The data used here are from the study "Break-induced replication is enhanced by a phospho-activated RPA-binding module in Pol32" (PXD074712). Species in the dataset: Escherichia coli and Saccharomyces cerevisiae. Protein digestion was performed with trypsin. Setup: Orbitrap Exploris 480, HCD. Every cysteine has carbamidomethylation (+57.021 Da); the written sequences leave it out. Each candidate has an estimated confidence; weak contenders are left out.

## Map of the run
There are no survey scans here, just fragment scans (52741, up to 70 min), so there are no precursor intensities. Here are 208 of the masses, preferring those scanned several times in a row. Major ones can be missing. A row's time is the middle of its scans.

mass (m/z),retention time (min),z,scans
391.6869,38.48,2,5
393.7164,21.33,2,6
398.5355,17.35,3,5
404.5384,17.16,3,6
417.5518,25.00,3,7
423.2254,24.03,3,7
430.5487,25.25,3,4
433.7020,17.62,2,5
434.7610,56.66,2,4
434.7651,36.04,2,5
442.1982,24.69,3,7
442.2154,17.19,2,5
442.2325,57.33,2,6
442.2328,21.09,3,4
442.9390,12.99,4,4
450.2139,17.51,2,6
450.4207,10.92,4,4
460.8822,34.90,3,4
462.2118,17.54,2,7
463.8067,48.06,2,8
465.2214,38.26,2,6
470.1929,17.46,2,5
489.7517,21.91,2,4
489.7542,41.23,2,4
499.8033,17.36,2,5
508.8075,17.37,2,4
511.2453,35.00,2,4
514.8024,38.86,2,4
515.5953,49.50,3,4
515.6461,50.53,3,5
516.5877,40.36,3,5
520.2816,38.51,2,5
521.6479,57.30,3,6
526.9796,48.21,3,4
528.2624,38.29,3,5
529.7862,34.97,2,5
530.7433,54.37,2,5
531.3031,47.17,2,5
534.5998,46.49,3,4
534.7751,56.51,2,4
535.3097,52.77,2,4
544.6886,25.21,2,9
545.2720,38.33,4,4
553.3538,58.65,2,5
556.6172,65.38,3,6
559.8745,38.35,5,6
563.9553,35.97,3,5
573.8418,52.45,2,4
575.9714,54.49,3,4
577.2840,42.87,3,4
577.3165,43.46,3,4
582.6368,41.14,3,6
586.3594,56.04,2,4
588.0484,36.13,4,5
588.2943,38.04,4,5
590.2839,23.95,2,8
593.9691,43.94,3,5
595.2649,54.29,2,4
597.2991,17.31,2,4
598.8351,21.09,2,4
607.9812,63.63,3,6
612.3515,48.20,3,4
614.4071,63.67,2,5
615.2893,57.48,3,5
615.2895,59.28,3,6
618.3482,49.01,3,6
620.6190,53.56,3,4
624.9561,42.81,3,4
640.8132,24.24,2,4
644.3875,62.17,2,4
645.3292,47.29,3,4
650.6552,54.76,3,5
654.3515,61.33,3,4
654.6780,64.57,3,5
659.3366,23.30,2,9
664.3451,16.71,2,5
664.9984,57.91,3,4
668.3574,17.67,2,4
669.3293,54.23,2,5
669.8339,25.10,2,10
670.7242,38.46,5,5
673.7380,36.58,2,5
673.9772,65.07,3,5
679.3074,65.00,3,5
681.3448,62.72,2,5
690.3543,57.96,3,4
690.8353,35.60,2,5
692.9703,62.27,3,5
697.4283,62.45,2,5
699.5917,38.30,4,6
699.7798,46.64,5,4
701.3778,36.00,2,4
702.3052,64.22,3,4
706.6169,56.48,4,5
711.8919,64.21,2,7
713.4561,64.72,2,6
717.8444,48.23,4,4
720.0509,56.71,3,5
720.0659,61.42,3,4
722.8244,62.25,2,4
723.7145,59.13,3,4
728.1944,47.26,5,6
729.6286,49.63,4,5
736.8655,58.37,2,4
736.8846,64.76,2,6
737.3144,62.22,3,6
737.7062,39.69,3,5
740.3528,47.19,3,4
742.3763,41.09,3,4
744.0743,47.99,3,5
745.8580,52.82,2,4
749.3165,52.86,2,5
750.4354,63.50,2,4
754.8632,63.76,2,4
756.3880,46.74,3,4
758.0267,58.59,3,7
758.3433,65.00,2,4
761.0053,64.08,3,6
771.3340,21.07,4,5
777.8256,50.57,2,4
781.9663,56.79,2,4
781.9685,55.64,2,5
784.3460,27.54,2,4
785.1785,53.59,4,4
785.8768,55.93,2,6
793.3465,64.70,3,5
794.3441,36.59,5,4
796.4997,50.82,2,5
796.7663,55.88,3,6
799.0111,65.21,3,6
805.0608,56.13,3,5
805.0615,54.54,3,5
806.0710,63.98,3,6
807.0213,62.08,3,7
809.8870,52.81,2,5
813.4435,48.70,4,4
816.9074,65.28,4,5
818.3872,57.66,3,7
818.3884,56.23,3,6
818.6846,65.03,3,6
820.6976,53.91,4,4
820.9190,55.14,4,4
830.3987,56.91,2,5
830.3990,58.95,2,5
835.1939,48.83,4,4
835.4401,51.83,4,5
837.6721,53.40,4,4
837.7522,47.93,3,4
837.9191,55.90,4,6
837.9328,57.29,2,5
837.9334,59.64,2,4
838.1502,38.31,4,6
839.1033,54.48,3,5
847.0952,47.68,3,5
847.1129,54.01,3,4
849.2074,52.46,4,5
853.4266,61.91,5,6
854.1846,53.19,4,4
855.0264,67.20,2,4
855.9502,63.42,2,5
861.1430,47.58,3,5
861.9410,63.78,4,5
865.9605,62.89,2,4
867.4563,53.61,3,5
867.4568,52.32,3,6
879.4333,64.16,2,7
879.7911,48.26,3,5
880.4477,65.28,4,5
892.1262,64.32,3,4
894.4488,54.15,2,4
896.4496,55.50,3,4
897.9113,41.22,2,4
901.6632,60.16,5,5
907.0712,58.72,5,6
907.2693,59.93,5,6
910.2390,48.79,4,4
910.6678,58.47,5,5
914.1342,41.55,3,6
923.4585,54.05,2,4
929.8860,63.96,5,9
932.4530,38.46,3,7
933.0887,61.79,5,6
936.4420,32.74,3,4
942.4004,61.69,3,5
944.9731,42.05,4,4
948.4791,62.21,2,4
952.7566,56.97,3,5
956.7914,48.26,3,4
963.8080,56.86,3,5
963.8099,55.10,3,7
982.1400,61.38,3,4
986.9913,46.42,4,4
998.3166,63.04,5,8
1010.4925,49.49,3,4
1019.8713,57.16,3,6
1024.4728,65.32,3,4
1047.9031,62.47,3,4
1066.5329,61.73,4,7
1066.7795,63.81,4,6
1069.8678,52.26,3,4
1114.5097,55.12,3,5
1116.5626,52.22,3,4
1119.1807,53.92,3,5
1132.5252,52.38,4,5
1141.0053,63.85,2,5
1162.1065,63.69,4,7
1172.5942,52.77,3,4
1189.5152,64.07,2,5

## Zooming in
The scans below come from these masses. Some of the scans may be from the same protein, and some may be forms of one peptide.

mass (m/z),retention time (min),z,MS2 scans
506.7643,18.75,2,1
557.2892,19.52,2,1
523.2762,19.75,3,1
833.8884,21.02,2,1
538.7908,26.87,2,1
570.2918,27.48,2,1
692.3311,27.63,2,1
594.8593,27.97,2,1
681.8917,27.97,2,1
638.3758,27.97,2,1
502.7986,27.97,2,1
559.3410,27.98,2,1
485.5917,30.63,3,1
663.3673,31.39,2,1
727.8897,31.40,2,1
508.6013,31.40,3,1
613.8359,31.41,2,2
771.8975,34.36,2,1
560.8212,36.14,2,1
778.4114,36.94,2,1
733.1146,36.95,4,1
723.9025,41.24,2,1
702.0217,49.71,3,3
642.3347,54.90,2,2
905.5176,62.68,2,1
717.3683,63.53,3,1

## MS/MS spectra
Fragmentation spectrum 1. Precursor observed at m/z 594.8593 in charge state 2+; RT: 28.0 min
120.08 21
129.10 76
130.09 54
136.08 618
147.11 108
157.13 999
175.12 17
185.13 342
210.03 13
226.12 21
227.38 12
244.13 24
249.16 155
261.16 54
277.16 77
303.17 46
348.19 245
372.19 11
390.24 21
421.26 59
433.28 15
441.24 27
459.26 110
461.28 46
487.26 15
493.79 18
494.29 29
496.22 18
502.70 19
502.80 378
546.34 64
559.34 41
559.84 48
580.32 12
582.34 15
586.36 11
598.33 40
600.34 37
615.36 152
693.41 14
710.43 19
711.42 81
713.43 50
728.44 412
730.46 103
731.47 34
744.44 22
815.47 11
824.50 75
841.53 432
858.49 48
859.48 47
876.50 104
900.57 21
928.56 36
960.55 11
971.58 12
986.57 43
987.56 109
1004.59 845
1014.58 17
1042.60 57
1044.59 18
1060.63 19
Ion assignments: 147.11 [y1 +K], 261.16 [y2 +N], 459.26 [y4 +PT], 615.36 [y5 +R], 728.44 [y6 +L], 841.53 [y7 +L], 421.26 [y7++], 1004.59 [y8 +Y], 502.80 [y8++], 559.34 [y9++ +I], 185.13 [b2 +AI], 348.19 [b3 +Y], 461.28 [b4 +L], 730.46 [b6 +LR], 928.56 [b8 +PT], 1042.60 [b9 +N], 129.10 [y1-H2O], 130.09 [y1-NH3], 244.13 [y2-NH3], 441.24 [y4-H2O], 598.33 [y5-NH3], 710.43 [y6-H2O], 711.42 [y6-NH3], 824.50 [y7-NH3], 987.56 [y8-NH3], 493.79 [y8-H2O++], 494.29 [y8-NH3++], 713.43 [b6-NH3], 157.13 [a2], 433.28 [a4], 900.57 [a8], 249.16 [internal IY-CO], 277.16 [internal IY], 390.24 [internal IYL], 546.34 [internal YLLR], 136.08 [Y immonium], 559.84 [y9++ iso1]
Assignment: AIYLLRPTNK, 0.99

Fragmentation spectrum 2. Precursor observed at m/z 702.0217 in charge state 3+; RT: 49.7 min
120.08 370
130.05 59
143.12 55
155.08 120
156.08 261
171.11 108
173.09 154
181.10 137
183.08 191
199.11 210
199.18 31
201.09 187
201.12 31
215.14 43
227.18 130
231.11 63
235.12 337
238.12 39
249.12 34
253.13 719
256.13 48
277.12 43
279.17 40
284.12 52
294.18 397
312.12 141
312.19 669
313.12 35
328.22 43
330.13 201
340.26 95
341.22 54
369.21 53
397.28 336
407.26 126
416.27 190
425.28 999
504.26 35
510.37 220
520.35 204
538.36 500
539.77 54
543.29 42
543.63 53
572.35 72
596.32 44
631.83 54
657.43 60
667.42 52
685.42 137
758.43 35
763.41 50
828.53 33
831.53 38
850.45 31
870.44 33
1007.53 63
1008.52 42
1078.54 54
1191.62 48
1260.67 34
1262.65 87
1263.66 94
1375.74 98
Ion assignments: 156.08 [y1 +H], 253.13 [y2 +P], 758.43 [y7], 201.09 [b2 +EA], 330.13 [b3 +E], 235.12 [y2-H2O], 183.08 [b2-H2O], 312.12 [b3-H2O], 173.09 [a2], 238.12 [internal PTG-H2O], 256.13 [internal PTG], 369.21 [internal PTGI], 120.08 [F immonium]
Assignment: EAEFPTGIMLEQHAIAIPH, 0.60; alternatively something unlisted, 0.40

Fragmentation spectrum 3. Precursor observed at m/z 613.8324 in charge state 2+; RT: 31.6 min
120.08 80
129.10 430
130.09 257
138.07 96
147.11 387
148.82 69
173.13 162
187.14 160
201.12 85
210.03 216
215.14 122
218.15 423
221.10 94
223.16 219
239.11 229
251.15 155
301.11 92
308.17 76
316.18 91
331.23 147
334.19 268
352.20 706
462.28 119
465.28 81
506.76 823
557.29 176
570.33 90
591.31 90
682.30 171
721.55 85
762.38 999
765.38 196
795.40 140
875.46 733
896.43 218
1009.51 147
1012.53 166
Ion assignments: 147.11 [y1 +K], 218.15 [y2 +A], 331.23 [y3 +L], 462.28 [y4 +M], 591.31 [y5 +E], 762.38 [y7 +GN], 875.46 [y8 +I], 1012.53 [y9 +H], 506.76 [y9++], 557.29 [y10++ +T], 215.14 [b2 +LT], 352.20 [b3 +H], 465.28 [b4 +I], 765.38 [b7 +GNE], 896.43 [b8 +M], 1009.51 [b9 +L], 129.10 [y1-H2O], 130.09 [y1-NH3], 201.12 [y2-NH3], 334.19 [b3-H2O], 187.14 [a2], 221.10 [internal TH-H2O], 223.16 [internal HI-CO], 239.11 [internal TH], 251.15 [internal HI], 301.11 [internal GNE], 308.17 [internal HIG]
Assignment: LTHIGNEMLAK, 0.99

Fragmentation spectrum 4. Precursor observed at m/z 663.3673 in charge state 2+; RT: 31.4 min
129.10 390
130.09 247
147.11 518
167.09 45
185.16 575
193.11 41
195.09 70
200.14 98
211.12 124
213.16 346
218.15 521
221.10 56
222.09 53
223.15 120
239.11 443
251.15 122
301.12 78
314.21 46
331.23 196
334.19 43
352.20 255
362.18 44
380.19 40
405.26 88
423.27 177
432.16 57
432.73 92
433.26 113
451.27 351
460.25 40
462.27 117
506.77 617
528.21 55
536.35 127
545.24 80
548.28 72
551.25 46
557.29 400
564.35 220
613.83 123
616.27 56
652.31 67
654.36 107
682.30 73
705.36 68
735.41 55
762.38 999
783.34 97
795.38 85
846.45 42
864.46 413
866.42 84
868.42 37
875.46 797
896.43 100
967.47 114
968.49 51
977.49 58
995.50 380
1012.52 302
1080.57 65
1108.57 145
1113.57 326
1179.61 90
Relative to scan 3, the neutral mass is about 99.07 Da heavier. The peaks in common include that scan's y2, y3, y4, y7, y8, y9, y9++ and y10++. Moved by the same mass: that scan's b2 to 314.21 (b3 here), b3 to 451.27 (b4 here), b4 to 564.35 (b5 here), b7 to 864.46 (b8 here), b8 to 995.50 (b9 here).
Ion assignments: 147.11 [y1 +K], 218.15 [y2 +A], 331.23 [y3 +L], 462.27 [y4 +M], 705.36 [y6 +NE], 762.38 [y7 +G], 875.46 [y8 +I], 1012.52 [y9 +H], 506.77 [y9++], 1113.57 [y10 +T], 557.29 [y10++], 613.83 [y11++ +L], 213.16 [b2 +VL], 314.21 [b3 +T], 451.27 [b4 +H], 564.35 [b5 +I], 735.41 [b7 +GN], 864.46 [b8 +E], 432.73 [b8++], 995.50 [b9 +M], 1108.57 [b10 +L], 1179.61 [b11 +A], 129.10 [y1-H2O], 130.09 [y1-NH3], 200.14 [y2-H2O], 548.28 [y10-H2O++], 433.26 [b4-H2O], 846.45 [b8-H2O], 977.49 [b9-H2O], 185.16 [a2], 423.27 [a4], 536.35 [a5], 654.36 [parent-H2O++], 211.12 [internal TH-CO], 221.10 [internal TH-H2O], 223.15 [internal HI-CO], 239.11 [internal TH], 251.15 [internal HI], 301.12 [internal GNE], 334.19 [internal LTH-H2O], 352.20 [internal LTH], 432.16 [internal GNEM]
Assignment: VLTHIGNEMLAK, 0.99

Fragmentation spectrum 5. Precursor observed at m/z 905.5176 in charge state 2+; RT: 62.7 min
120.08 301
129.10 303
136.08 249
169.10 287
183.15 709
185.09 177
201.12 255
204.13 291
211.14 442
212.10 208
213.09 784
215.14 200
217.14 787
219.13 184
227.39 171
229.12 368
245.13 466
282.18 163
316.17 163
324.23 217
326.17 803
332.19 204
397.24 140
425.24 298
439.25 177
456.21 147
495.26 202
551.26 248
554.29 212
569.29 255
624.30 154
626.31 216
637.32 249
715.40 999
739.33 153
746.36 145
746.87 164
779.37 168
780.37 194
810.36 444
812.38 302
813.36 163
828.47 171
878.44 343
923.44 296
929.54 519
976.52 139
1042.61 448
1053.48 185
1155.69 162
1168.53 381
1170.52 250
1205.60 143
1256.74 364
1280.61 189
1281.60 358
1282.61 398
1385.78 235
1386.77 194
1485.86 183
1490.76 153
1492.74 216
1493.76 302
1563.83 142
Ion assignments: 715.40 [y6], 828.47 [y7 +L], 929.54 [y8 +T], 1042.61 [y9 +I], 1155.69 [y10 +L], 1256.74 [y11 +T], 1385.78 [y12 +E], 213.09 [b2 +PD], 326.17 [b3 +I], 425.24 [b4 +V], 554.29 [b5 +E], 129.10 [y1-H2O], 637.32 [b6-H2O], 185.09 [a2], 397.24 [a4], 456.21 [internal PETQ], 569.29 [internal PETQL]
Assignment: PDIVETLITLPETQLK, 0.99

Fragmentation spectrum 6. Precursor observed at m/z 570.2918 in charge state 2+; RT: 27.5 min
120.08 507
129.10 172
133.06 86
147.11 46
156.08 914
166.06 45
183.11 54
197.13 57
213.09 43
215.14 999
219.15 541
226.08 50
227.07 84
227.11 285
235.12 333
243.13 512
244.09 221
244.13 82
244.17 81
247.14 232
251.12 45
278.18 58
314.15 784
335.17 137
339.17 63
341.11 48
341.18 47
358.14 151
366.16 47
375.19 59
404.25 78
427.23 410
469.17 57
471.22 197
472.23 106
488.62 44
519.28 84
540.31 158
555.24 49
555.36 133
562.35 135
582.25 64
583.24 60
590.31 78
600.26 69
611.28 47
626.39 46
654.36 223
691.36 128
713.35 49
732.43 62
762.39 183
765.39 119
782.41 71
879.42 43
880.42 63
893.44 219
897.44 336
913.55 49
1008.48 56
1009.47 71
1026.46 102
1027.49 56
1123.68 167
Ion assignments: 147.11 [y1 +K], 404.25 [y4 +GTV], 519.28 [y5 +N[Deamidated]], 590.31 [y6 +A], 691.36 [y7 +T], 762.39 [y8 +A], 893.44 [y9 +M], 247.14 [b2 +VF], 129.10 [y1-H2O], 219.15 [a2], 120.08 [F immonium]
Assignment: VFMATAN[Deamidated]GTVK, 0.95

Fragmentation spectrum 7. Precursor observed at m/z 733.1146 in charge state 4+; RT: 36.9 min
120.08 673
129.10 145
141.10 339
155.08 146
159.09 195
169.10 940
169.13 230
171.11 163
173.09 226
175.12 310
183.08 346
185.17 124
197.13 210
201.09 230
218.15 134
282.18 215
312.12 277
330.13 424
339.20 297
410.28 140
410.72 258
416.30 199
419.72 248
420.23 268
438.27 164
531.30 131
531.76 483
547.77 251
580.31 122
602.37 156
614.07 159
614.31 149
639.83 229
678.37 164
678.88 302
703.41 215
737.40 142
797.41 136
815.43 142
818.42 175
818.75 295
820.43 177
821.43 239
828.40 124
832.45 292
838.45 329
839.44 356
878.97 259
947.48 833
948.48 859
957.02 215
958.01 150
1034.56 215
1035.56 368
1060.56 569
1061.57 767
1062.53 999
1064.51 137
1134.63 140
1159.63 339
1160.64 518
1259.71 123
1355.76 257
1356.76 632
Ion assignments: 218.15 [y2 +AK], 828.40 [y7], 531.76 [y9++ +PH], 818.42 [y22+++], 201.09 [b2 +EA], 330.13 [b3 +E], 129.10 [y1-H2O], 839.44 [y15-H2O++], 183.08 [b2-H2O], 312.12 [b3-H2O], 173.09 [a2], 282.18 [internal AIP], 120.08 [F immonium], 818.75 [y22+++ iso1]
Assignment: EAEFPTGIM[Oxidation]LEQHAIAIPHCEAIHAK, 0.60; alternatively something unlisted, 0.40

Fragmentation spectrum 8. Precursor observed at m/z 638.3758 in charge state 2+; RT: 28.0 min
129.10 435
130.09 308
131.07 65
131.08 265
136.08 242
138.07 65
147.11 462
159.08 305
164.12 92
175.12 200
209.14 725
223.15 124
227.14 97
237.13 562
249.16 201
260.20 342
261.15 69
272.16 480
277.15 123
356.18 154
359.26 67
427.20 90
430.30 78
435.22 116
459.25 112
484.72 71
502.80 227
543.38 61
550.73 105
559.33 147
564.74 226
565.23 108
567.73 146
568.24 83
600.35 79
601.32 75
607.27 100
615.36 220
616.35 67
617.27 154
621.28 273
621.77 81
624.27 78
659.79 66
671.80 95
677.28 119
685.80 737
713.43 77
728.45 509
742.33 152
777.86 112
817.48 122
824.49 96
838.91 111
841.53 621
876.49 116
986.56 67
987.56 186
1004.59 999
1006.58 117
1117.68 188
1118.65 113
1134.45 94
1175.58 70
Compared with scan 1, this peptide measures about 87.03 Da heavier. Recurring here: scan 1's y2, y4, y5, y6, y7, y8, y8++ and y9++. Moved by the same mass: scan 1's b2 to 272.16 (b3 here), b3 to 435.22 (b4 here), b6 to 817.48 (b7 here).
Ion assignments: 147.11 [y1 +K], 261.15 [y2 +N], 459.25 [y4 +PT], 615.36 [y5 +R], 728.45 [y6 +L], 841.53 [y7 +L], 1004.59 [y8 +Y], 502.80 [y8++], 1117.68 [y9 +I], 559.33 [y9++], 159.08 [b2 +SA], 272.16 [b3 +I], 435.22 [b4 +Y], 817.48 [b7 +LLR], 129.10 [y1-H2O], 130.09 [y1-NH3], 824.49 [y7-NH3], 987.56 [y8-NH3], 131.08 [a2], 249.16 [internal IY-CO], 277.15 [internal IY], 136.08 [Y immonium]
Assignment: SAIYLLRPTNK, 0.99

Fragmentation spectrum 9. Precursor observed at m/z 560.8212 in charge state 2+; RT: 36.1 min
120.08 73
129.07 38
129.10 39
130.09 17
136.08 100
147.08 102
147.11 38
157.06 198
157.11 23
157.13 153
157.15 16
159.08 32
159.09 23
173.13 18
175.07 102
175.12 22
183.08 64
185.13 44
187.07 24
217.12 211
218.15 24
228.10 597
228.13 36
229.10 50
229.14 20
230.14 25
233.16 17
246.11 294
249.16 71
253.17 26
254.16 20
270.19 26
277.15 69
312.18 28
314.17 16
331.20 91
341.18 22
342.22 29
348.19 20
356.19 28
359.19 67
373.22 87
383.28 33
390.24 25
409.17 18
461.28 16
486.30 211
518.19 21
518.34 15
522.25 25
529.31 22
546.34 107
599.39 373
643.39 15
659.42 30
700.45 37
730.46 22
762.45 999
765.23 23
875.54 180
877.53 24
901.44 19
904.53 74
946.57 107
Ion assignments: 217.12 [y2 +PT], 373.22 [y3 +R], 486.30 [y4 +L], 599.39 [y5 +L], 762.45 [y6 +Y], 875.54 [y7 +I], 946.57 [y8 +A], 175.07 [b2 +SS], 246.11 [b3 +A], 359.19 [b4 +I], 522.25 [b5 +Y], 904.53 [b8 +LLR], 356.19 [y3-NH3], 157.06 [b2-H2O], 228.10 [b3-H2O], 341.18 [b4-H2O], 147.08 [a2], 331.20 [a4], 157.13 [internal AI-CO], 159.08 [internal SA], 185.13 [internal AI], 249.16 [internal IY-CO], 254.16 [internal RP], 270.19 [internal LR], 277.15 [internal IY], 348.19 [internal AIY], 383.28 [internal LLR], 390.24 [internal IYL], 546.34 [internal YLLR], 136.08 [Y immonium]
Assignment: SSAIYLLRPT, 0.99

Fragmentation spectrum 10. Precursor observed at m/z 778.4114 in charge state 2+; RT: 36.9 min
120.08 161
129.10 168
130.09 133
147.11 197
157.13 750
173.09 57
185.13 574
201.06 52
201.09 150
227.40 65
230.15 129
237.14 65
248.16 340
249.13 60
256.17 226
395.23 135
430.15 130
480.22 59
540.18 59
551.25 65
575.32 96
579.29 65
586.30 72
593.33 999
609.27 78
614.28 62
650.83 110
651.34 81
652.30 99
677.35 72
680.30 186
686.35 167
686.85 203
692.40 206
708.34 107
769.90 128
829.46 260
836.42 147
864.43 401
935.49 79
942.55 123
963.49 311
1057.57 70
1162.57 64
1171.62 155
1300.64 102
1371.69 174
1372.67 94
Ion assignments: 147.11 [y1 +K], 248.16 [y2 +T], 395.23 [y3 +F], 593.33 [y5 +PT], 692.40 [y6 +V], 829.46 [y7 +H], 942.55 [y8 +L], 1057.57 [y9 +D], 1171.62 [y10 +N], 586.30 [y10++], 1300.64 [y11 +E], 650.83 [y11++], 1371.69 [y12 +A], 686.35 [y12++], 185.13 [b2 +AL], 256.17 [b3 +A], 614.28 [b6 +END], 864.43 [b8 +LH], 963.49 [b9 +V], 129.10 [y1-H2O], 130.09 [y1-NH3], 230.15 [y2-H2O], 575.32 [y5-H2O], 677.35 [y12-H2O++], 157.13 [a2], 836.42 [a8], 769.90 [parent-NH3++], 173.09 [internal AE-CO], 201.09 [internal AE], 249.13 [internal TF], 430.15 [internal AEND], 480.22 [internal NDLH], 120.08 [F immonium], 686.85 [y12++ iso1]
Assignment: ALAENDLHVPTFTK, 0.99

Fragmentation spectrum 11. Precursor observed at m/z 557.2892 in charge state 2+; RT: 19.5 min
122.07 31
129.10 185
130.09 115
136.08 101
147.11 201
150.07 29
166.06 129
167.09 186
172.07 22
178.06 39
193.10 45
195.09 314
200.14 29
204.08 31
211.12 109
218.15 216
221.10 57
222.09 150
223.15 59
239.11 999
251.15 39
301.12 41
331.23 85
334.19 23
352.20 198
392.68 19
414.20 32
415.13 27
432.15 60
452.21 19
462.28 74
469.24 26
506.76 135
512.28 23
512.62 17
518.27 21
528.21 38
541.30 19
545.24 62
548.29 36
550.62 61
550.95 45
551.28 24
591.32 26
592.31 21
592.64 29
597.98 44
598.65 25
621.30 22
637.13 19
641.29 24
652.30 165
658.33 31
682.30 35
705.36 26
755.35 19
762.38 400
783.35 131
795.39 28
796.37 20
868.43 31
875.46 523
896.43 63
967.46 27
Relative to scan 3, this peptide measures about 113.09 Da lighter. The peaks in common include that scan's y1, y2, y3, y4, y5, y7, y8 and y9++. Moved by the same mass: scan 3's b3 to 239.11 (b2 here), b4 to 352.20 (b3 here), b7 to 652.30 (b6 here), b8 to 783.35 (b7 here), b9 to 896.43 (b8 here).
Ion assignments: 147.11 [y1 +K], 218.15 [y2 +A], 331.23 [y3 +L], 462.28 [y4 +M], 591.32 [y5 +E], 705.36 [y6 +N], 762.38 [y7 +G], 875.46 [y8 +I], 506.76 [y9++ +H], 239.11 [b2 +TH], 352.20 [b3 +I], 652.30 [b6 +GNE], 783.35 [b7 +M], 896.43 [b8 +L], 967.46 [b9 +A], 129.10 [y1-H2O], 130.09 [y1-NH3], 200.14 [y2-H2O], 221.10 [b2-H2O], 334.19 [b3-H2O], 211.12 [a2], 755.35 [a7], 868.43 [a8], 548.29 [parent-H2O++], 172.07 [internal GN], 223.15 [internal HI-CO], 251.15 [internal HI], 301.12 [internal GNE], 414.20 [internal IGNE], 432.15 [internal GNEM]
Assignment: THIGNEMLAK, 0.99

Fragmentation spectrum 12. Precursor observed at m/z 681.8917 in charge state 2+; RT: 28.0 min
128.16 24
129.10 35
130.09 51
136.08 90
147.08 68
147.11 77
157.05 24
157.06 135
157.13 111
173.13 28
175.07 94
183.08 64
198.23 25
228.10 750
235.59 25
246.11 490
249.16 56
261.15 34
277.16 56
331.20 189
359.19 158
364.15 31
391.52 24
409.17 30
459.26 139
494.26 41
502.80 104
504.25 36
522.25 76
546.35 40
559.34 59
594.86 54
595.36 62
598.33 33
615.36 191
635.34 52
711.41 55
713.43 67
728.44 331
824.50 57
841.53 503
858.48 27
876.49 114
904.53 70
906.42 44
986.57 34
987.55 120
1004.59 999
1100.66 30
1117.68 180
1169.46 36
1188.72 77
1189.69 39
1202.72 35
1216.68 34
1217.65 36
Against scan 8, the neutral mass is about 87.03 Da heavier. Shared peaks include that scan's y4, y5, y6, y7, y8, y8++, y9 and y9++. Moved by the same mass: scan 8's b2 to 246.11 (b3 here), b3 to 359.19 (b4 here), b4 to 522.25 (b5 here), b7 to 904.53 (b8 here).
Ion assignments: 147.11 [y1 +K], 261.15 [y2 +N], 459.26 [y4 +PT], 615.36 [y5 +R], 728.44 [y6 +L], 841.53 [y7 +L], 1004.59 [y8 +Y], 502.80 [y8++], 1117.68 [y9 +I], 559.34 [y9++], 1188.72 [y10 +A], 594.86 [y10++], 175.07 [b2 +SS], 246.11 [b3 +A], 359.19 [b4 +I], 522.25 [b5 +Y], 635.34 [b6 +L], 904.53 [b8 +LR], 129.10 [y1-H2O], 130.09 [y1-NH3], 598.33 [y5-NH3], 711.41 [y6-NH3], 824.50 [y7-NH3], 986.57 [y8-H2O], 987.55 [y8-NH3], 1100.66 [y9-NH3], 157.06 [b2-H2O], 228.10 [b3-H2O], 504.25 [b5-H2O], 147.08 [a2], 331.20 [a4], 494.26 [a5], 249.16 [internal IY-CO], 277.16 [internal IY], 136.08 [Y immonium], 595.36 [y10++ iso1]
Assignment: SSAIYLLRPTNK, 0.99

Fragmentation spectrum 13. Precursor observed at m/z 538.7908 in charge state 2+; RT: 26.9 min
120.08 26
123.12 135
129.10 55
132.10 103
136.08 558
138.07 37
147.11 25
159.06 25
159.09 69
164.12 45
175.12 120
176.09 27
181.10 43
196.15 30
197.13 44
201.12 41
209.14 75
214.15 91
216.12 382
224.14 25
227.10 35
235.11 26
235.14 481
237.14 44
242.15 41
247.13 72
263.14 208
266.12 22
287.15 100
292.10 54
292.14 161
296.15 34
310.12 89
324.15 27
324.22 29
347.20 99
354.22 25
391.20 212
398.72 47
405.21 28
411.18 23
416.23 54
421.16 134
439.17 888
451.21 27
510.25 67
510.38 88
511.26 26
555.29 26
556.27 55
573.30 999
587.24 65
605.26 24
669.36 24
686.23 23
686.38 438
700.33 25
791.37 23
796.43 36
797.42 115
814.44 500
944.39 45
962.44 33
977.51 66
Ion assignments: 175.12 [y1 +R], 347.20 [y3 +AT], 573.30 [y5 +PE], 287.15 [y5++], 686.38 [y6 +L], 814.44 [y7 +Q], 977.51 [y8 +Y], 263.14 [b2 +VY], 391.20 [b3 +Q], 555.29 [y5-H2O], 556.27 [y5-NH3], 669.36 [y6-NH3], 796.43 [y7-H2O], 797.42 [y7-NH3], 398.72 [y7-H2O++], 235.14 [a2], 214.15 [internal QL-CO], 227.10 [internal PE], 242.15 [internal QL], 405.21 [internal YQL], 136.08 [Y immonium]
Assignment: VYQLPEATR, 0.99

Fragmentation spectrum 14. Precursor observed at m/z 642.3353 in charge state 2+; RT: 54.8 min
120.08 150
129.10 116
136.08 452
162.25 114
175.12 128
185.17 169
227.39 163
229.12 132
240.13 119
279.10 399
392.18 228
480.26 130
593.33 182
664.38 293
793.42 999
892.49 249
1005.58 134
Ion assignments: 175.12 [y1 +R], 480.26 [y4 +TGF], 593.33 [y5 +I], 664.38 [y6 +A], 793.42 [y7 +E], 892.49 [y8 +V], 1005.58 [y9 +L], 279.10 [b2 +YD], 392.18 [b3 +L], 229.12 [internal DL], 120.08 [F immonium], 136.08 [Y immonium]
Assignment: YDLVEAITGFR, 0.99

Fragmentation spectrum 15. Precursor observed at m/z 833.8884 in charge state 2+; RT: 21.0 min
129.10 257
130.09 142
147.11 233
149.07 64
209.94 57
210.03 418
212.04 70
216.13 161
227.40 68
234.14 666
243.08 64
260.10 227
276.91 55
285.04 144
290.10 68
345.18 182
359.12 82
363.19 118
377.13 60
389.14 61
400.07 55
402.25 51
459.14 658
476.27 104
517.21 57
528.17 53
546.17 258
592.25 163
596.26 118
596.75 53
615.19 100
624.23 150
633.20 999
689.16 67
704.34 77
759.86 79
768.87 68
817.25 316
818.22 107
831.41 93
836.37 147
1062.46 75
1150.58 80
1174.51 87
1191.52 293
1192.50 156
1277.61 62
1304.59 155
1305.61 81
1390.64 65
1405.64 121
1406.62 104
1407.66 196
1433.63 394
Ion assignments: 147.11 [y1 +K], 234.14 [y2 +S], 363.19 [y3 +E], 476.27 [y4 +I], 831.41 [y7 +PEE], 1150.58 [y9 +YR], 1407.66 [y11 +EQ], 704.34 [y11++], 260.10 [b2 +MQ], 389.14 [b3 +E], 517.21 [b4 +Q], 836.37 [b6 +YR], 1062.46 [b8 +PE], 1191.52 [b9 +E], 596.26 [b9++], 1304.59 [b10 +I], 1433.63 [b11 +E], 129.10 [y1-H2O], 130.09 [y1-NH3], 216.13 [y2-H2O], 345.18 [y3-H2O], 1390.64 [y11-NH3], 759.86 [y12-NH3++], 243.08 [b2-NH3], 1405.64 [a11]
Assignment: MQEQYRPEEIESK, 0.99

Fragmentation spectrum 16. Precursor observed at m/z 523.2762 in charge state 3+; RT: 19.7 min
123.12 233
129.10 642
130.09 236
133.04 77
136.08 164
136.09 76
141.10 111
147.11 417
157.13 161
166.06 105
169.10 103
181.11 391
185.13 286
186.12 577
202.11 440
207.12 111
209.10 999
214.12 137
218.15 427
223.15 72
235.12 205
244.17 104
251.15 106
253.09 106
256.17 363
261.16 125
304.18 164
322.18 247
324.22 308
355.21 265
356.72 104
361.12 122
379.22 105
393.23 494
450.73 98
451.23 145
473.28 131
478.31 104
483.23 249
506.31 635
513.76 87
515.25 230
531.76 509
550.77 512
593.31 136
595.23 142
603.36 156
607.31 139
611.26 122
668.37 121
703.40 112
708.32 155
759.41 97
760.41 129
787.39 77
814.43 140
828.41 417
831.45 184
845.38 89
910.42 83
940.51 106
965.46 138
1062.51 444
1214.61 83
Ion assignments: 147.11 [y1 +K], 218.15 [y2 +A], 355.21 [y3 +H], 668.37 [y6 +EAI], 828.41 [y7 +C], 965.46 [y8 +H], 483.23 [y8++], 1062.51 [y9 +P], 531.76 [y9++], 209.10 [b2 +HA], 322.18 [b3 +I], 393.23 [b4 +A], 506.31 [b5 +I], 603.36 [b6 +P], 450.73 [b8++ +HC], 515.25 [b9++ +E], 550.77 [b10++ +A], 607.31 [b11++ +I], 129.10 [y1-H2O], 130.09 [y1-NH3], 304.18 [b3-H2O], 181.11 [a2], 478.31 [a5], 157.13 [internal AI-CO], 185.13 [internal AI], 207.12 [internal PH-CO], 223.15 [internal IH-CO], 235.12 [internal PH], 251.15 [internal IH], 256.17 [internal AIA], 361.12 [internal CEA], 451.23 [internal EAIH], 595.23 [internal PHCEA], 133.04 [C(cam) immonium]
Assignment: HAIAIPHCEAIHAK, 0.99

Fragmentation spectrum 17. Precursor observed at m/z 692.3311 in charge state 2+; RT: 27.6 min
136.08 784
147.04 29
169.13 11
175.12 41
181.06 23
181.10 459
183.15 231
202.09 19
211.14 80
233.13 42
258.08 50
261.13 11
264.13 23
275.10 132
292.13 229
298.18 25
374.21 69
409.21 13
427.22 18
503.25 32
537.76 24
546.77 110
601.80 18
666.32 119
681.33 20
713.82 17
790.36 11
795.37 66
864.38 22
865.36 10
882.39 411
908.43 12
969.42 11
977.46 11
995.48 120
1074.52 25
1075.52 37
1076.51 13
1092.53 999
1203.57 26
Ion assignments: 175.12 [y1 +R], 374.21 [y3 +AQ], 503.25 [y4 +E], 666.32 [y5 +Y], 795.37 [y6 +E], 882.39 [y7 +S], 995.48 [y8 +L], 1092.53 [y9 +P], 546.77 [y9++], 292.13 [b2 +YQ], 865.36 [y7-NH3], 977.46 [y8-H2O], 1074.52 [y9-H2O], 537.76 [y9-H2O++], 1203.57 [y10-NH3], 601.80 [y10-H2O++], 275.10 [b2-NH3], 864.38 [b7-NH3], 264.13 [a2], 183.15 [internal PL-CO], 211.14 [internal PL], 298.18 [internal PLS], 427.22 [internal PLSE], 136.08 [Y immonium]
Assignment: YQPLSEYEAQR, 0.99

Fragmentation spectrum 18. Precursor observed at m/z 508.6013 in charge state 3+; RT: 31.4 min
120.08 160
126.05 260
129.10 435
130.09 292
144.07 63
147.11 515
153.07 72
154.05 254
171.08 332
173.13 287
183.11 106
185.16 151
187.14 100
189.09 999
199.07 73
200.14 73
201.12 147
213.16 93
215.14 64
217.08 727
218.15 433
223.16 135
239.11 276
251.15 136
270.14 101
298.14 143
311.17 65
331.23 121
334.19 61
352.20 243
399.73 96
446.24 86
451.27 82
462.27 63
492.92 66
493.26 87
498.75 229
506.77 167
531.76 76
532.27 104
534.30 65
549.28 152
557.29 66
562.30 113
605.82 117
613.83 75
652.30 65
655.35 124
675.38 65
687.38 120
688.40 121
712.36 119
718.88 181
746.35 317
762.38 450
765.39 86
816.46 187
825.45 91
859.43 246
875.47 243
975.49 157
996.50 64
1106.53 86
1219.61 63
Ion assignments: 147.11 [y1 +K], 218.15 [y2 +A], 331.23 [y3 +L], 462.27 [y4 +M], 762.38 [y7 +GNE], 875.47 [y8 +I], 506.77 [y9++ +H], 557.29 [y10++ +T], 613.83 [y11++ +L], 718.88 [y13++ +E[Dehydrated]V], 199.07 [b2 +SE[Dehydrated]], 298.14 [b3 +V], 531.76 [b10++], 129.10 [y1-H2O], 130.09 [y1-NH3], 200.14 [y2-H2O], 201.12 [y2-NH3], 171.08 [a2], 270.14 [a3], 334.19 [internal LTH-H2O], 352.20 [internal LTH], 451.27 [internal VLTH]
Assignment: SE[Dehydrated]VLTHIGNEMLAK, 0.30; alternatively S[Dehydrated]EVLTHIGNEMLAK, 0.15; alternatively something unlisted, 0.55
Same sequence; the site is what is uncertain.

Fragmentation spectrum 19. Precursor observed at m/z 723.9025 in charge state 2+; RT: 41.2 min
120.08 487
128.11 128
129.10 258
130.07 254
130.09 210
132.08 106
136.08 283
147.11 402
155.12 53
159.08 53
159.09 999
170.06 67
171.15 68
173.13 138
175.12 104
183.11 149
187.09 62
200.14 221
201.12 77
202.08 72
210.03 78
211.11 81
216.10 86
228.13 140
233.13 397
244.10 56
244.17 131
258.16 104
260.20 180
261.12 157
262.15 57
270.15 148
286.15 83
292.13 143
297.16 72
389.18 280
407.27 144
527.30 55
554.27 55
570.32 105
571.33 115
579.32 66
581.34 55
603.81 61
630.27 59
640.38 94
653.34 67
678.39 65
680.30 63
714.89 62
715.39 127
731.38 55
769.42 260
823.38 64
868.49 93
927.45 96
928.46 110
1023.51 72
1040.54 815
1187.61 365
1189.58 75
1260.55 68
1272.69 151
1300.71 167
Ion assignments: 147.11 [y1 +K], 260.20 [y2 +L], 407.27 [y3 +F], 579.32 [y5 +GD], 678.39 [y6 +V], 286.15 [b2 +RE], 527.30 [b4 +QL], 640.38 [b5 +L], 769.42 [b6 +E], 868.49 [b7 +V], 1040.54 [b9 +GD], 1187.61 [b10 +F], 1300.71 [b11 +L], 129.10 [y1-H2O], 130.09 [y1-NH3], 1272.69 [y11-H2O], 1023.51 [b9-NH3], 258.16 [a2], 714.89 [parent-H2O++], 715.39 [parent-NH3++], 120.08 [F immonium]
Assignment: REQLLEVGDFLK, 0.99

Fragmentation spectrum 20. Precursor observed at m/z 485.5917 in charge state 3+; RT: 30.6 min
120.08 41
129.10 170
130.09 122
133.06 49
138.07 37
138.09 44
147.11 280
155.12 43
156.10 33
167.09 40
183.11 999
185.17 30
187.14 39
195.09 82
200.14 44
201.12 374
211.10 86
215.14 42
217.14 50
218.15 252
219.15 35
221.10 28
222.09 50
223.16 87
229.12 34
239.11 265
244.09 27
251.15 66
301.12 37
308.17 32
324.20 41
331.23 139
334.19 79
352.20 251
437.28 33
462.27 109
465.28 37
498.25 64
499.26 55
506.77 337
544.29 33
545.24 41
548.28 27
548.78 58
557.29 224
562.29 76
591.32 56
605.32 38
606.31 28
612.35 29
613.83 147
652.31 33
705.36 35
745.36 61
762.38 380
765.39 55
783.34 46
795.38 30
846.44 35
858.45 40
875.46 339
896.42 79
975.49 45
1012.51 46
Against scan 4, this peptide measures about 129.03 Da heavier. The peaks in common include scan 4's y4, y6, y7, y8, y9, y9++, y10++ and y11++.
Ion assignments: 147.11 [y1 +K], 218.15 [y2 +A], 331.23 [y3 +L], 462.27 [y4 +M], 591.32 [y5 +E], 705.36 [y6 +N], 762.38 [y7 +G], 875.46 [y8 +I], 1012.51 [y9 +H], 506.77 [y9++], 557.29 [y10++ +T], 613.83 [y11++ +L], 229.12 [b2 +EV], 129.10 [y1-H2O], 130.09 [y1-NH3], 200.14 [y2-H2O], 498.25 [y9-NH3++], 548.28 [y10-H2O++], 548.78 [y10-NH3++], 605.32 [y11-NH3++], 211.10 [b2-H2O], 562.29 [b5-H2O], 846.44 [b8-H2O], 975.49 [b9-H2O], 201.12 [a2], 187.14 [internal LT-CO], 215.14 [internal LT], 221.10 [internal TH-H2O], 223.16 [internal HI-CO], 239.11 [internal TH], 244.09 [internal NE], 251.15 [internal HI], 301.12 [internal GNE], 308.17 [internal HIG], 334.19 [internal LTH-H2O], 352.20 [internal LTH], 465.28 [internal LTHI]
Assignment: EVLTHIGNEMLAK, 0.99

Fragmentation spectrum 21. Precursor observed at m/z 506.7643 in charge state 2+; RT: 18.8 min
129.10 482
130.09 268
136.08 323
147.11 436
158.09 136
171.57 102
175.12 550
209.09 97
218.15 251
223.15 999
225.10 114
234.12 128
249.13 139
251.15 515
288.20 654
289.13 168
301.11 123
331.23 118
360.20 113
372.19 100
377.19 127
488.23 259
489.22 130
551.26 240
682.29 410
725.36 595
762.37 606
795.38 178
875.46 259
Relative to scan 11, the neutral mass is about 101.05 Da lighter. The peaks in common include scan 11's y1, y2, y3, y7 and y8. Moved by the same mass: that scan's b3 to 251.15 (b2 here), b6 to 551.26 (b5 here), b7 to 682.29 (b6 here), b8 to 795.38 (b7 here).
Ion assignments: 147.11 [y1 +K], 218.15 [y2 +A], 331.23 [y3 +L], 762.37 [y7], 875.46 [y8 +I], 251.15 [b2 +HI], 551.26 [b5 +GNE], 682.29 [b6 +M], 795.38 [b7 +L], 129.10 [y1-H2O], 130.09 [y1-NH3], 223.15 [a2], 301.11 [internal GNE]
Assignment: HIGNEMLAK, 0.99

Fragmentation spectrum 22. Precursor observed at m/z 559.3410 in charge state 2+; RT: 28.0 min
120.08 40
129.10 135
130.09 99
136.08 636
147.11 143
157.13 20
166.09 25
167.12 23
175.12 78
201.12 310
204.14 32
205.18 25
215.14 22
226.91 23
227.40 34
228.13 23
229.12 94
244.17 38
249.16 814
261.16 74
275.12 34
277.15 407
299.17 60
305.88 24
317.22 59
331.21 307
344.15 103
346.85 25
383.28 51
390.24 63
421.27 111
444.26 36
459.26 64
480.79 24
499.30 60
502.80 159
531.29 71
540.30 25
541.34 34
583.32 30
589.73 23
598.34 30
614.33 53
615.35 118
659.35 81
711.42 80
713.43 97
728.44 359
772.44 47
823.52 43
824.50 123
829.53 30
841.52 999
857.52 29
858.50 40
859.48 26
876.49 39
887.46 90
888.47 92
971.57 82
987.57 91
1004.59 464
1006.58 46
Compared with scan 1, this peptide measures about 71.04 Da lighter. The peaks in common include scan 1's y2, y4, y5, y6, y7, y7++, y8 and y8++. Shifted by that mass: scan 1's b3 to 277.15 (b2 here), b4 to 390.24 (b3 here), b8 to 857.52 (b7 here), b9 to 971.57 (b8 here).
Ion assignments: 147.11 [y1 +K], 261.16 [y2 +N], 459.26 [y4 +PT], 615.35 [y5 +R], 728.44 [y6 +L], 841.52 [y7 +L], 421.27 [y7++], 1004.59 [y8 +Y], 502.80 [y8++], 277.15 [b2 +IY], 390.24 [b3 +L], 857.52 [b7], 971.57 [b8 +N], 129.10 [y1-H2O], 130.09 [y1-NH3], 598.34 [y5-NH3], 299.17 [y5-H2O++], 711.42 [y6-NH3], 823.52 [y7-H2O], 824.50 [y7-NH3], 987.57 [y8-NH3], 249.16 [a2], 829.53 [a7], 383.28 [internal LLR], 136.08 [Y immonium]
Assignment: IYLLRPTNK, 0.99

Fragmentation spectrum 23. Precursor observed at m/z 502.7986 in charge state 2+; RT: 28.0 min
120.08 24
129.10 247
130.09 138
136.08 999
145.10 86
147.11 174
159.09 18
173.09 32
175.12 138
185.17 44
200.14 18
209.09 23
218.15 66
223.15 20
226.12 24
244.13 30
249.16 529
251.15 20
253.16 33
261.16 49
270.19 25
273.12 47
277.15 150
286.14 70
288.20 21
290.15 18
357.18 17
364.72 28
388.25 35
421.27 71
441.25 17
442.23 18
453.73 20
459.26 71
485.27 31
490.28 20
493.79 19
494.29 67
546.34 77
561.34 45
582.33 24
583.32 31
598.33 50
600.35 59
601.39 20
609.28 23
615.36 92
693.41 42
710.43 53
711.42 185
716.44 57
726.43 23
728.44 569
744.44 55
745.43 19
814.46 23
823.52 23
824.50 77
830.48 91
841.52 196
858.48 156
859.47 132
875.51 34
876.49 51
Compared with scan 22, the neutral mass is about 113.08 Da lighter. Recurring here: that scan's y1, y2, y4, y5, y6, y7 and y7++. Moved by the same mass: that scan's b3 to 277.15 (b2 here), b7 to 744.44 (b6 here), b8 to 858.48 (b7 here).
Ion assignments: 147.11 [y1 +K], 261.16 [y2 +N], 459.26 [y4 +PT], 615.36 [y5 +R], 728.44 [y6 +L], 364.72 [y6++], 841.52 [y7 +L], 421.27 [y7++], 277.15 [b2 +YL], 546.34 [b4 +LR], 744.44 [b6 +PT], 858.48 [b7 +N], 129.10 [y1-H2O], 130.09 [y1-NH3], 244.13 [y2-NH3], 441.25 [y4-H2O], 442.23 [y4-NH3], 598.33 [y5-NH3], 710.43 [y6-H2O], 711.42 [y6-NH3], 823.52 [y7-H2O], 824.50 [y7-NH3], 726.43 [b6-H2O], 249.16 [a2], 716.44 [a6], 493.79 [parent-H2O++], 494.29 [parent-NH3++], 270.19 [internal LR], 136.08 [Y immonium]
Assignment: YLLRPTNK, 0.99

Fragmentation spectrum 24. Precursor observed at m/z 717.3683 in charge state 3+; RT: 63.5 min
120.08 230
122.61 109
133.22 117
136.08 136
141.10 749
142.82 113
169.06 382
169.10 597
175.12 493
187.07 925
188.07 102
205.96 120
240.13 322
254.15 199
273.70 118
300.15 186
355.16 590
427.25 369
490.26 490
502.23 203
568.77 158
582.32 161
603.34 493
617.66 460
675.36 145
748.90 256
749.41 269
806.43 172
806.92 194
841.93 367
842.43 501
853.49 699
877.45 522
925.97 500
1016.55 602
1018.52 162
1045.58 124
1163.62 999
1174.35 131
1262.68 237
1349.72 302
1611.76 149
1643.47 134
Ion assignments: 175.12 [y1 +R], 490.26 [y4 +SID], 603.34 [y5 +I], 853.49 [y7 +HL], 427.25 [y7++], 1016.55 [y8 +Y], 1163.62 [y9 +F], 582.32 [y9++], 1262.68 [y10 +V], 1349.72 [y11 +S], 675.36 [y11++], 748.90 [y12++ +F], 841.93 [y14++ +AD], 877.45 [y15++ +A], 925.97 [y16++ +P], 617.66 [y16+++], 187.07 [b2 +EG], 300.15 [b3 +L], 169.06 [b2-H2O], 141.10 [internal PA-CO], 169.10 [internal PA], 240.13 [internal PAA], 355.16 [internal PAAD], 502.23 [internal PAADF], 120.08 [F immonium], 136.08 [Y immonium], 842.43 [y14++ iso1]
Assignment: EGLPAADFSVFYHLISIDR, 0.99

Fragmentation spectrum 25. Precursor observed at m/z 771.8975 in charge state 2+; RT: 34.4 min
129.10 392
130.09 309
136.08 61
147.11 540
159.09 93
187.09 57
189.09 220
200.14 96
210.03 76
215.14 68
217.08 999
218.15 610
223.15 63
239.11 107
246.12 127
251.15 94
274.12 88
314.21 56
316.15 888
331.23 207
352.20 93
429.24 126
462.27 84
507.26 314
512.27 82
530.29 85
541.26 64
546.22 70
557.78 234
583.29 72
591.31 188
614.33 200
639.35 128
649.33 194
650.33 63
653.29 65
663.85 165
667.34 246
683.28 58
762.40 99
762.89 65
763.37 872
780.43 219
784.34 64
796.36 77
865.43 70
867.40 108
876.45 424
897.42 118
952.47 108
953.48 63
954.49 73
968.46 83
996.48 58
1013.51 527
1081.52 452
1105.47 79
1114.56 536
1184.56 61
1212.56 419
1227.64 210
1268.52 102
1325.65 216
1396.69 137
Compared with scan 20, this peptide measures about 88.03 Da heavier. Shared peaks include that scan's y1, y2, y3, y4 and y5.
Ion assignments: 147.11 [y1 +K], 218.15 [y2 +A], 331.23 [y3 +L], 462.27 [y4 +M], 591.31 [y5 +E], 763.37 [y7 +GN[Deamidated]], 876.45 [y8 +I], 1013.51 [y9 +H], 507.26 [y9++], 1114.56 [y10 +T], 557.78 [y10++], 1227.64 [y11 +L], 614.33 [y11++], 663.85 [y12++ +V], 217.08 [b2 +SE], 316.15 [b3 +V], 429.24 [b4 +L], 530.29 [b5 +T], 667.34 [b6 +H], 780.43 [b7 +I], 952.47 [b9 +GN[Deamidated]], 1081.52 [b10 +E], 541.26 [b10++], 1212.56 [b11 +M], 1325.65 [b12 +L], 1396.69 [b13 +A], 129.10 [y1-H2O], 130.09 [y1-NH3], 200.14 [y2-H2O], 314.21 [y3-NH3], 996.48 [y9-NH3], 512.27 [b5-H2O], 649.33 [b6-H2O], 189.09 [a2], 639.35 [a6], 1184.56 [a11], 762.89 [parent-H2O++], 215.14 [internal LT], 223.15 [internal HI-CO], 239.11 [internal TH], 251.15 [internal HI], 352.20 [internal LTH]
Assignment: SEVLTHIGN[Deamidated]EMLAK, 0.98

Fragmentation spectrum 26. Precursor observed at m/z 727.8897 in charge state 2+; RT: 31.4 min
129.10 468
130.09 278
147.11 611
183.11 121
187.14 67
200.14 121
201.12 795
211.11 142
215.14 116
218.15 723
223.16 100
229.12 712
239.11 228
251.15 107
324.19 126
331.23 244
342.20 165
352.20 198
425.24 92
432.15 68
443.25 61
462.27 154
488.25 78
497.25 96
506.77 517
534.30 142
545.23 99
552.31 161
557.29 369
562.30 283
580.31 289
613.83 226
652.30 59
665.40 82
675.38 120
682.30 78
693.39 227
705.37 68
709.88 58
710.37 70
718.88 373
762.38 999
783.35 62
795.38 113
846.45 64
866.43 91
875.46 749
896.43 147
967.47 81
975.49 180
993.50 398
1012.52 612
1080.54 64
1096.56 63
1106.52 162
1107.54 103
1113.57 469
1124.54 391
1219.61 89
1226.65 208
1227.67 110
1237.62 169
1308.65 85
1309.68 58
Same neutral mass as scan 20, in a different charge state. The peaks in common include scan 20's y4, y6, y7, y8, y9, y9++, y10++ and y11++.
Ion assignments: 147.11 [y1 +K], 218.15 [y2 +A], 331.23 [y3 +L], 462.27 [y4 +M], 705.37 [y6 +NE], 762.38 [y7 +G], 875.46 [y8 +I], 1012.52 [y9 +H], 506.77 [y9++], 1113.57 [y10 +T], 557.29 [y10++], 1226.65 [y11 +L], 613.83 [y11++], 229.12 [b2 +EV], 342.20 [b3 +L], 443.25 [b4 +T], 580.31 [b5 +H], 693.39 [b6 +I], 993.50 [b9 +GNE], 497.25 [b9++], 1124.54 [b10 +M], 1237.62 [b11 +L], 1308.65 [b12 +A], 129.10 [y1-H2O], 130.09 [y1-NH3], 200.14 [y2-H2O], 211.11 [b2-H2O], 324.19 [b3-H2O], 425.24 [b4-H2O], 562.30 [b5-H2O], 675.38 [b6-H2O], 846.45 [b8-H2O], 975.49 [b9-H2O], 488.25 [b9-H2O++], 1219.61 [b11-H2O], 201.12 [a2], 552.31 [a5], 665.40 [a6], 718.88 [parent-H2O++], 187.14 [internal LT-CO], 215.14 [internal LT], 223.16 [internal HI-CO], 239.11 [internal TH], 251.15 [internal HI], 352.20 [internal LTH], 432.15 [internal GNEM]
Assignment: EVLTHIGNEMLAK, 0.99

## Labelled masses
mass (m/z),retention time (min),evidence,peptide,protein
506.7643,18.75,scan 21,HIGNEMLAK,gatA
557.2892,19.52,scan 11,THIGNEMLAK,gatA
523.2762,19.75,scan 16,HAIAIPHCEAIHAK,gatA
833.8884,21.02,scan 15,MQEQYRPEEIESK,leuS
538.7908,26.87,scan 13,VYQLPEATR,gyrA
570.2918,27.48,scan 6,VFMATAN[Deamidated]GTVK,gyrA
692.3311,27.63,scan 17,YQPLSEYEAQR,gyrA
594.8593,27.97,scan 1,AIYLLRPTNK,gatA
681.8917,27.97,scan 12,SSAIYLLRPTNK,gatA
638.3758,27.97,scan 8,SAIYLLRPTNK,gatA
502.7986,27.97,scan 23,YLLRPTNK,gatA
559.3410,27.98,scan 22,IYLLRPTNK,gatA
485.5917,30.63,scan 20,EVLTHIGNEMLAK,gatA
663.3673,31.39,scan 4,VLTHIGNEMLAK,gatA
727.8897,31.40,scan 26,EVLTHIGNEMLAK,gatA
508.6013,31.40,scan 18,SE[Dehydrated]VLTHIGNEMLAK (only a guess),"gatA, if the peptide is right"
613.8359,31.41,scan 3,LTHIGNEMLAK,gatA
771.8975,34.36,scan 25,SEVLTHIGN[Deamidated]EMLAK,gatA
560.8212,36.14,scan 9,SSAIYLLRPT,gatA
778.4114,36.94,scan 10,ALAENDLHVPTFTK,nuoC
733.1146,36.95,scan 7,EAEFPTGIM[Oxidation]LEQHAIAIPHCEAIHAK (uncertain),"gatA, if the peptide is right"
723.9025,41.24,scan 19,REQLLEVGDFLK,nuoC
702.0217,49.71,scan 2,EAEFPTGIMLEQHAIAIPH (uncertain),"gatA, if the peptide is right"
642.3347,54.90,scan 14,YDLVEAITGFR,nuoC
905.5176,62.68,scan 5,PDIVETLITLPETQLK,gatA
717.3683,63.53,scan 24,EGLPAADFSVFYHLISIDR,nuoC

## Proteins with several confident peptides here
- Scans 1, 3, 4, 5, 8, 9, 11, 12, 16, 20, 21, 22, 23, 25 and 26: 14 peptides of PTS system galactitol-specific EIIA component (gatA, P69814). These scans cover residues 16-29, 56-81 and 123-138 of its 150 residues. Scans 2, 7 and 18 may belong here too.
- Scans 6, 13 and 17: 3 peptides of DNA gyrase subunit A (gyrA, P0AES4). These scans cover residues 551-561, 604-612 and 646-656 of its 875 residues.
- Scans 10, 14, 19 and 24: 4 peptides of NADH-quinone oxidoreductase subunit C/D (nuoC, P33599). These scans cover residues 50-61, 85-103, 112-125 and 343-353 of its 596 residues.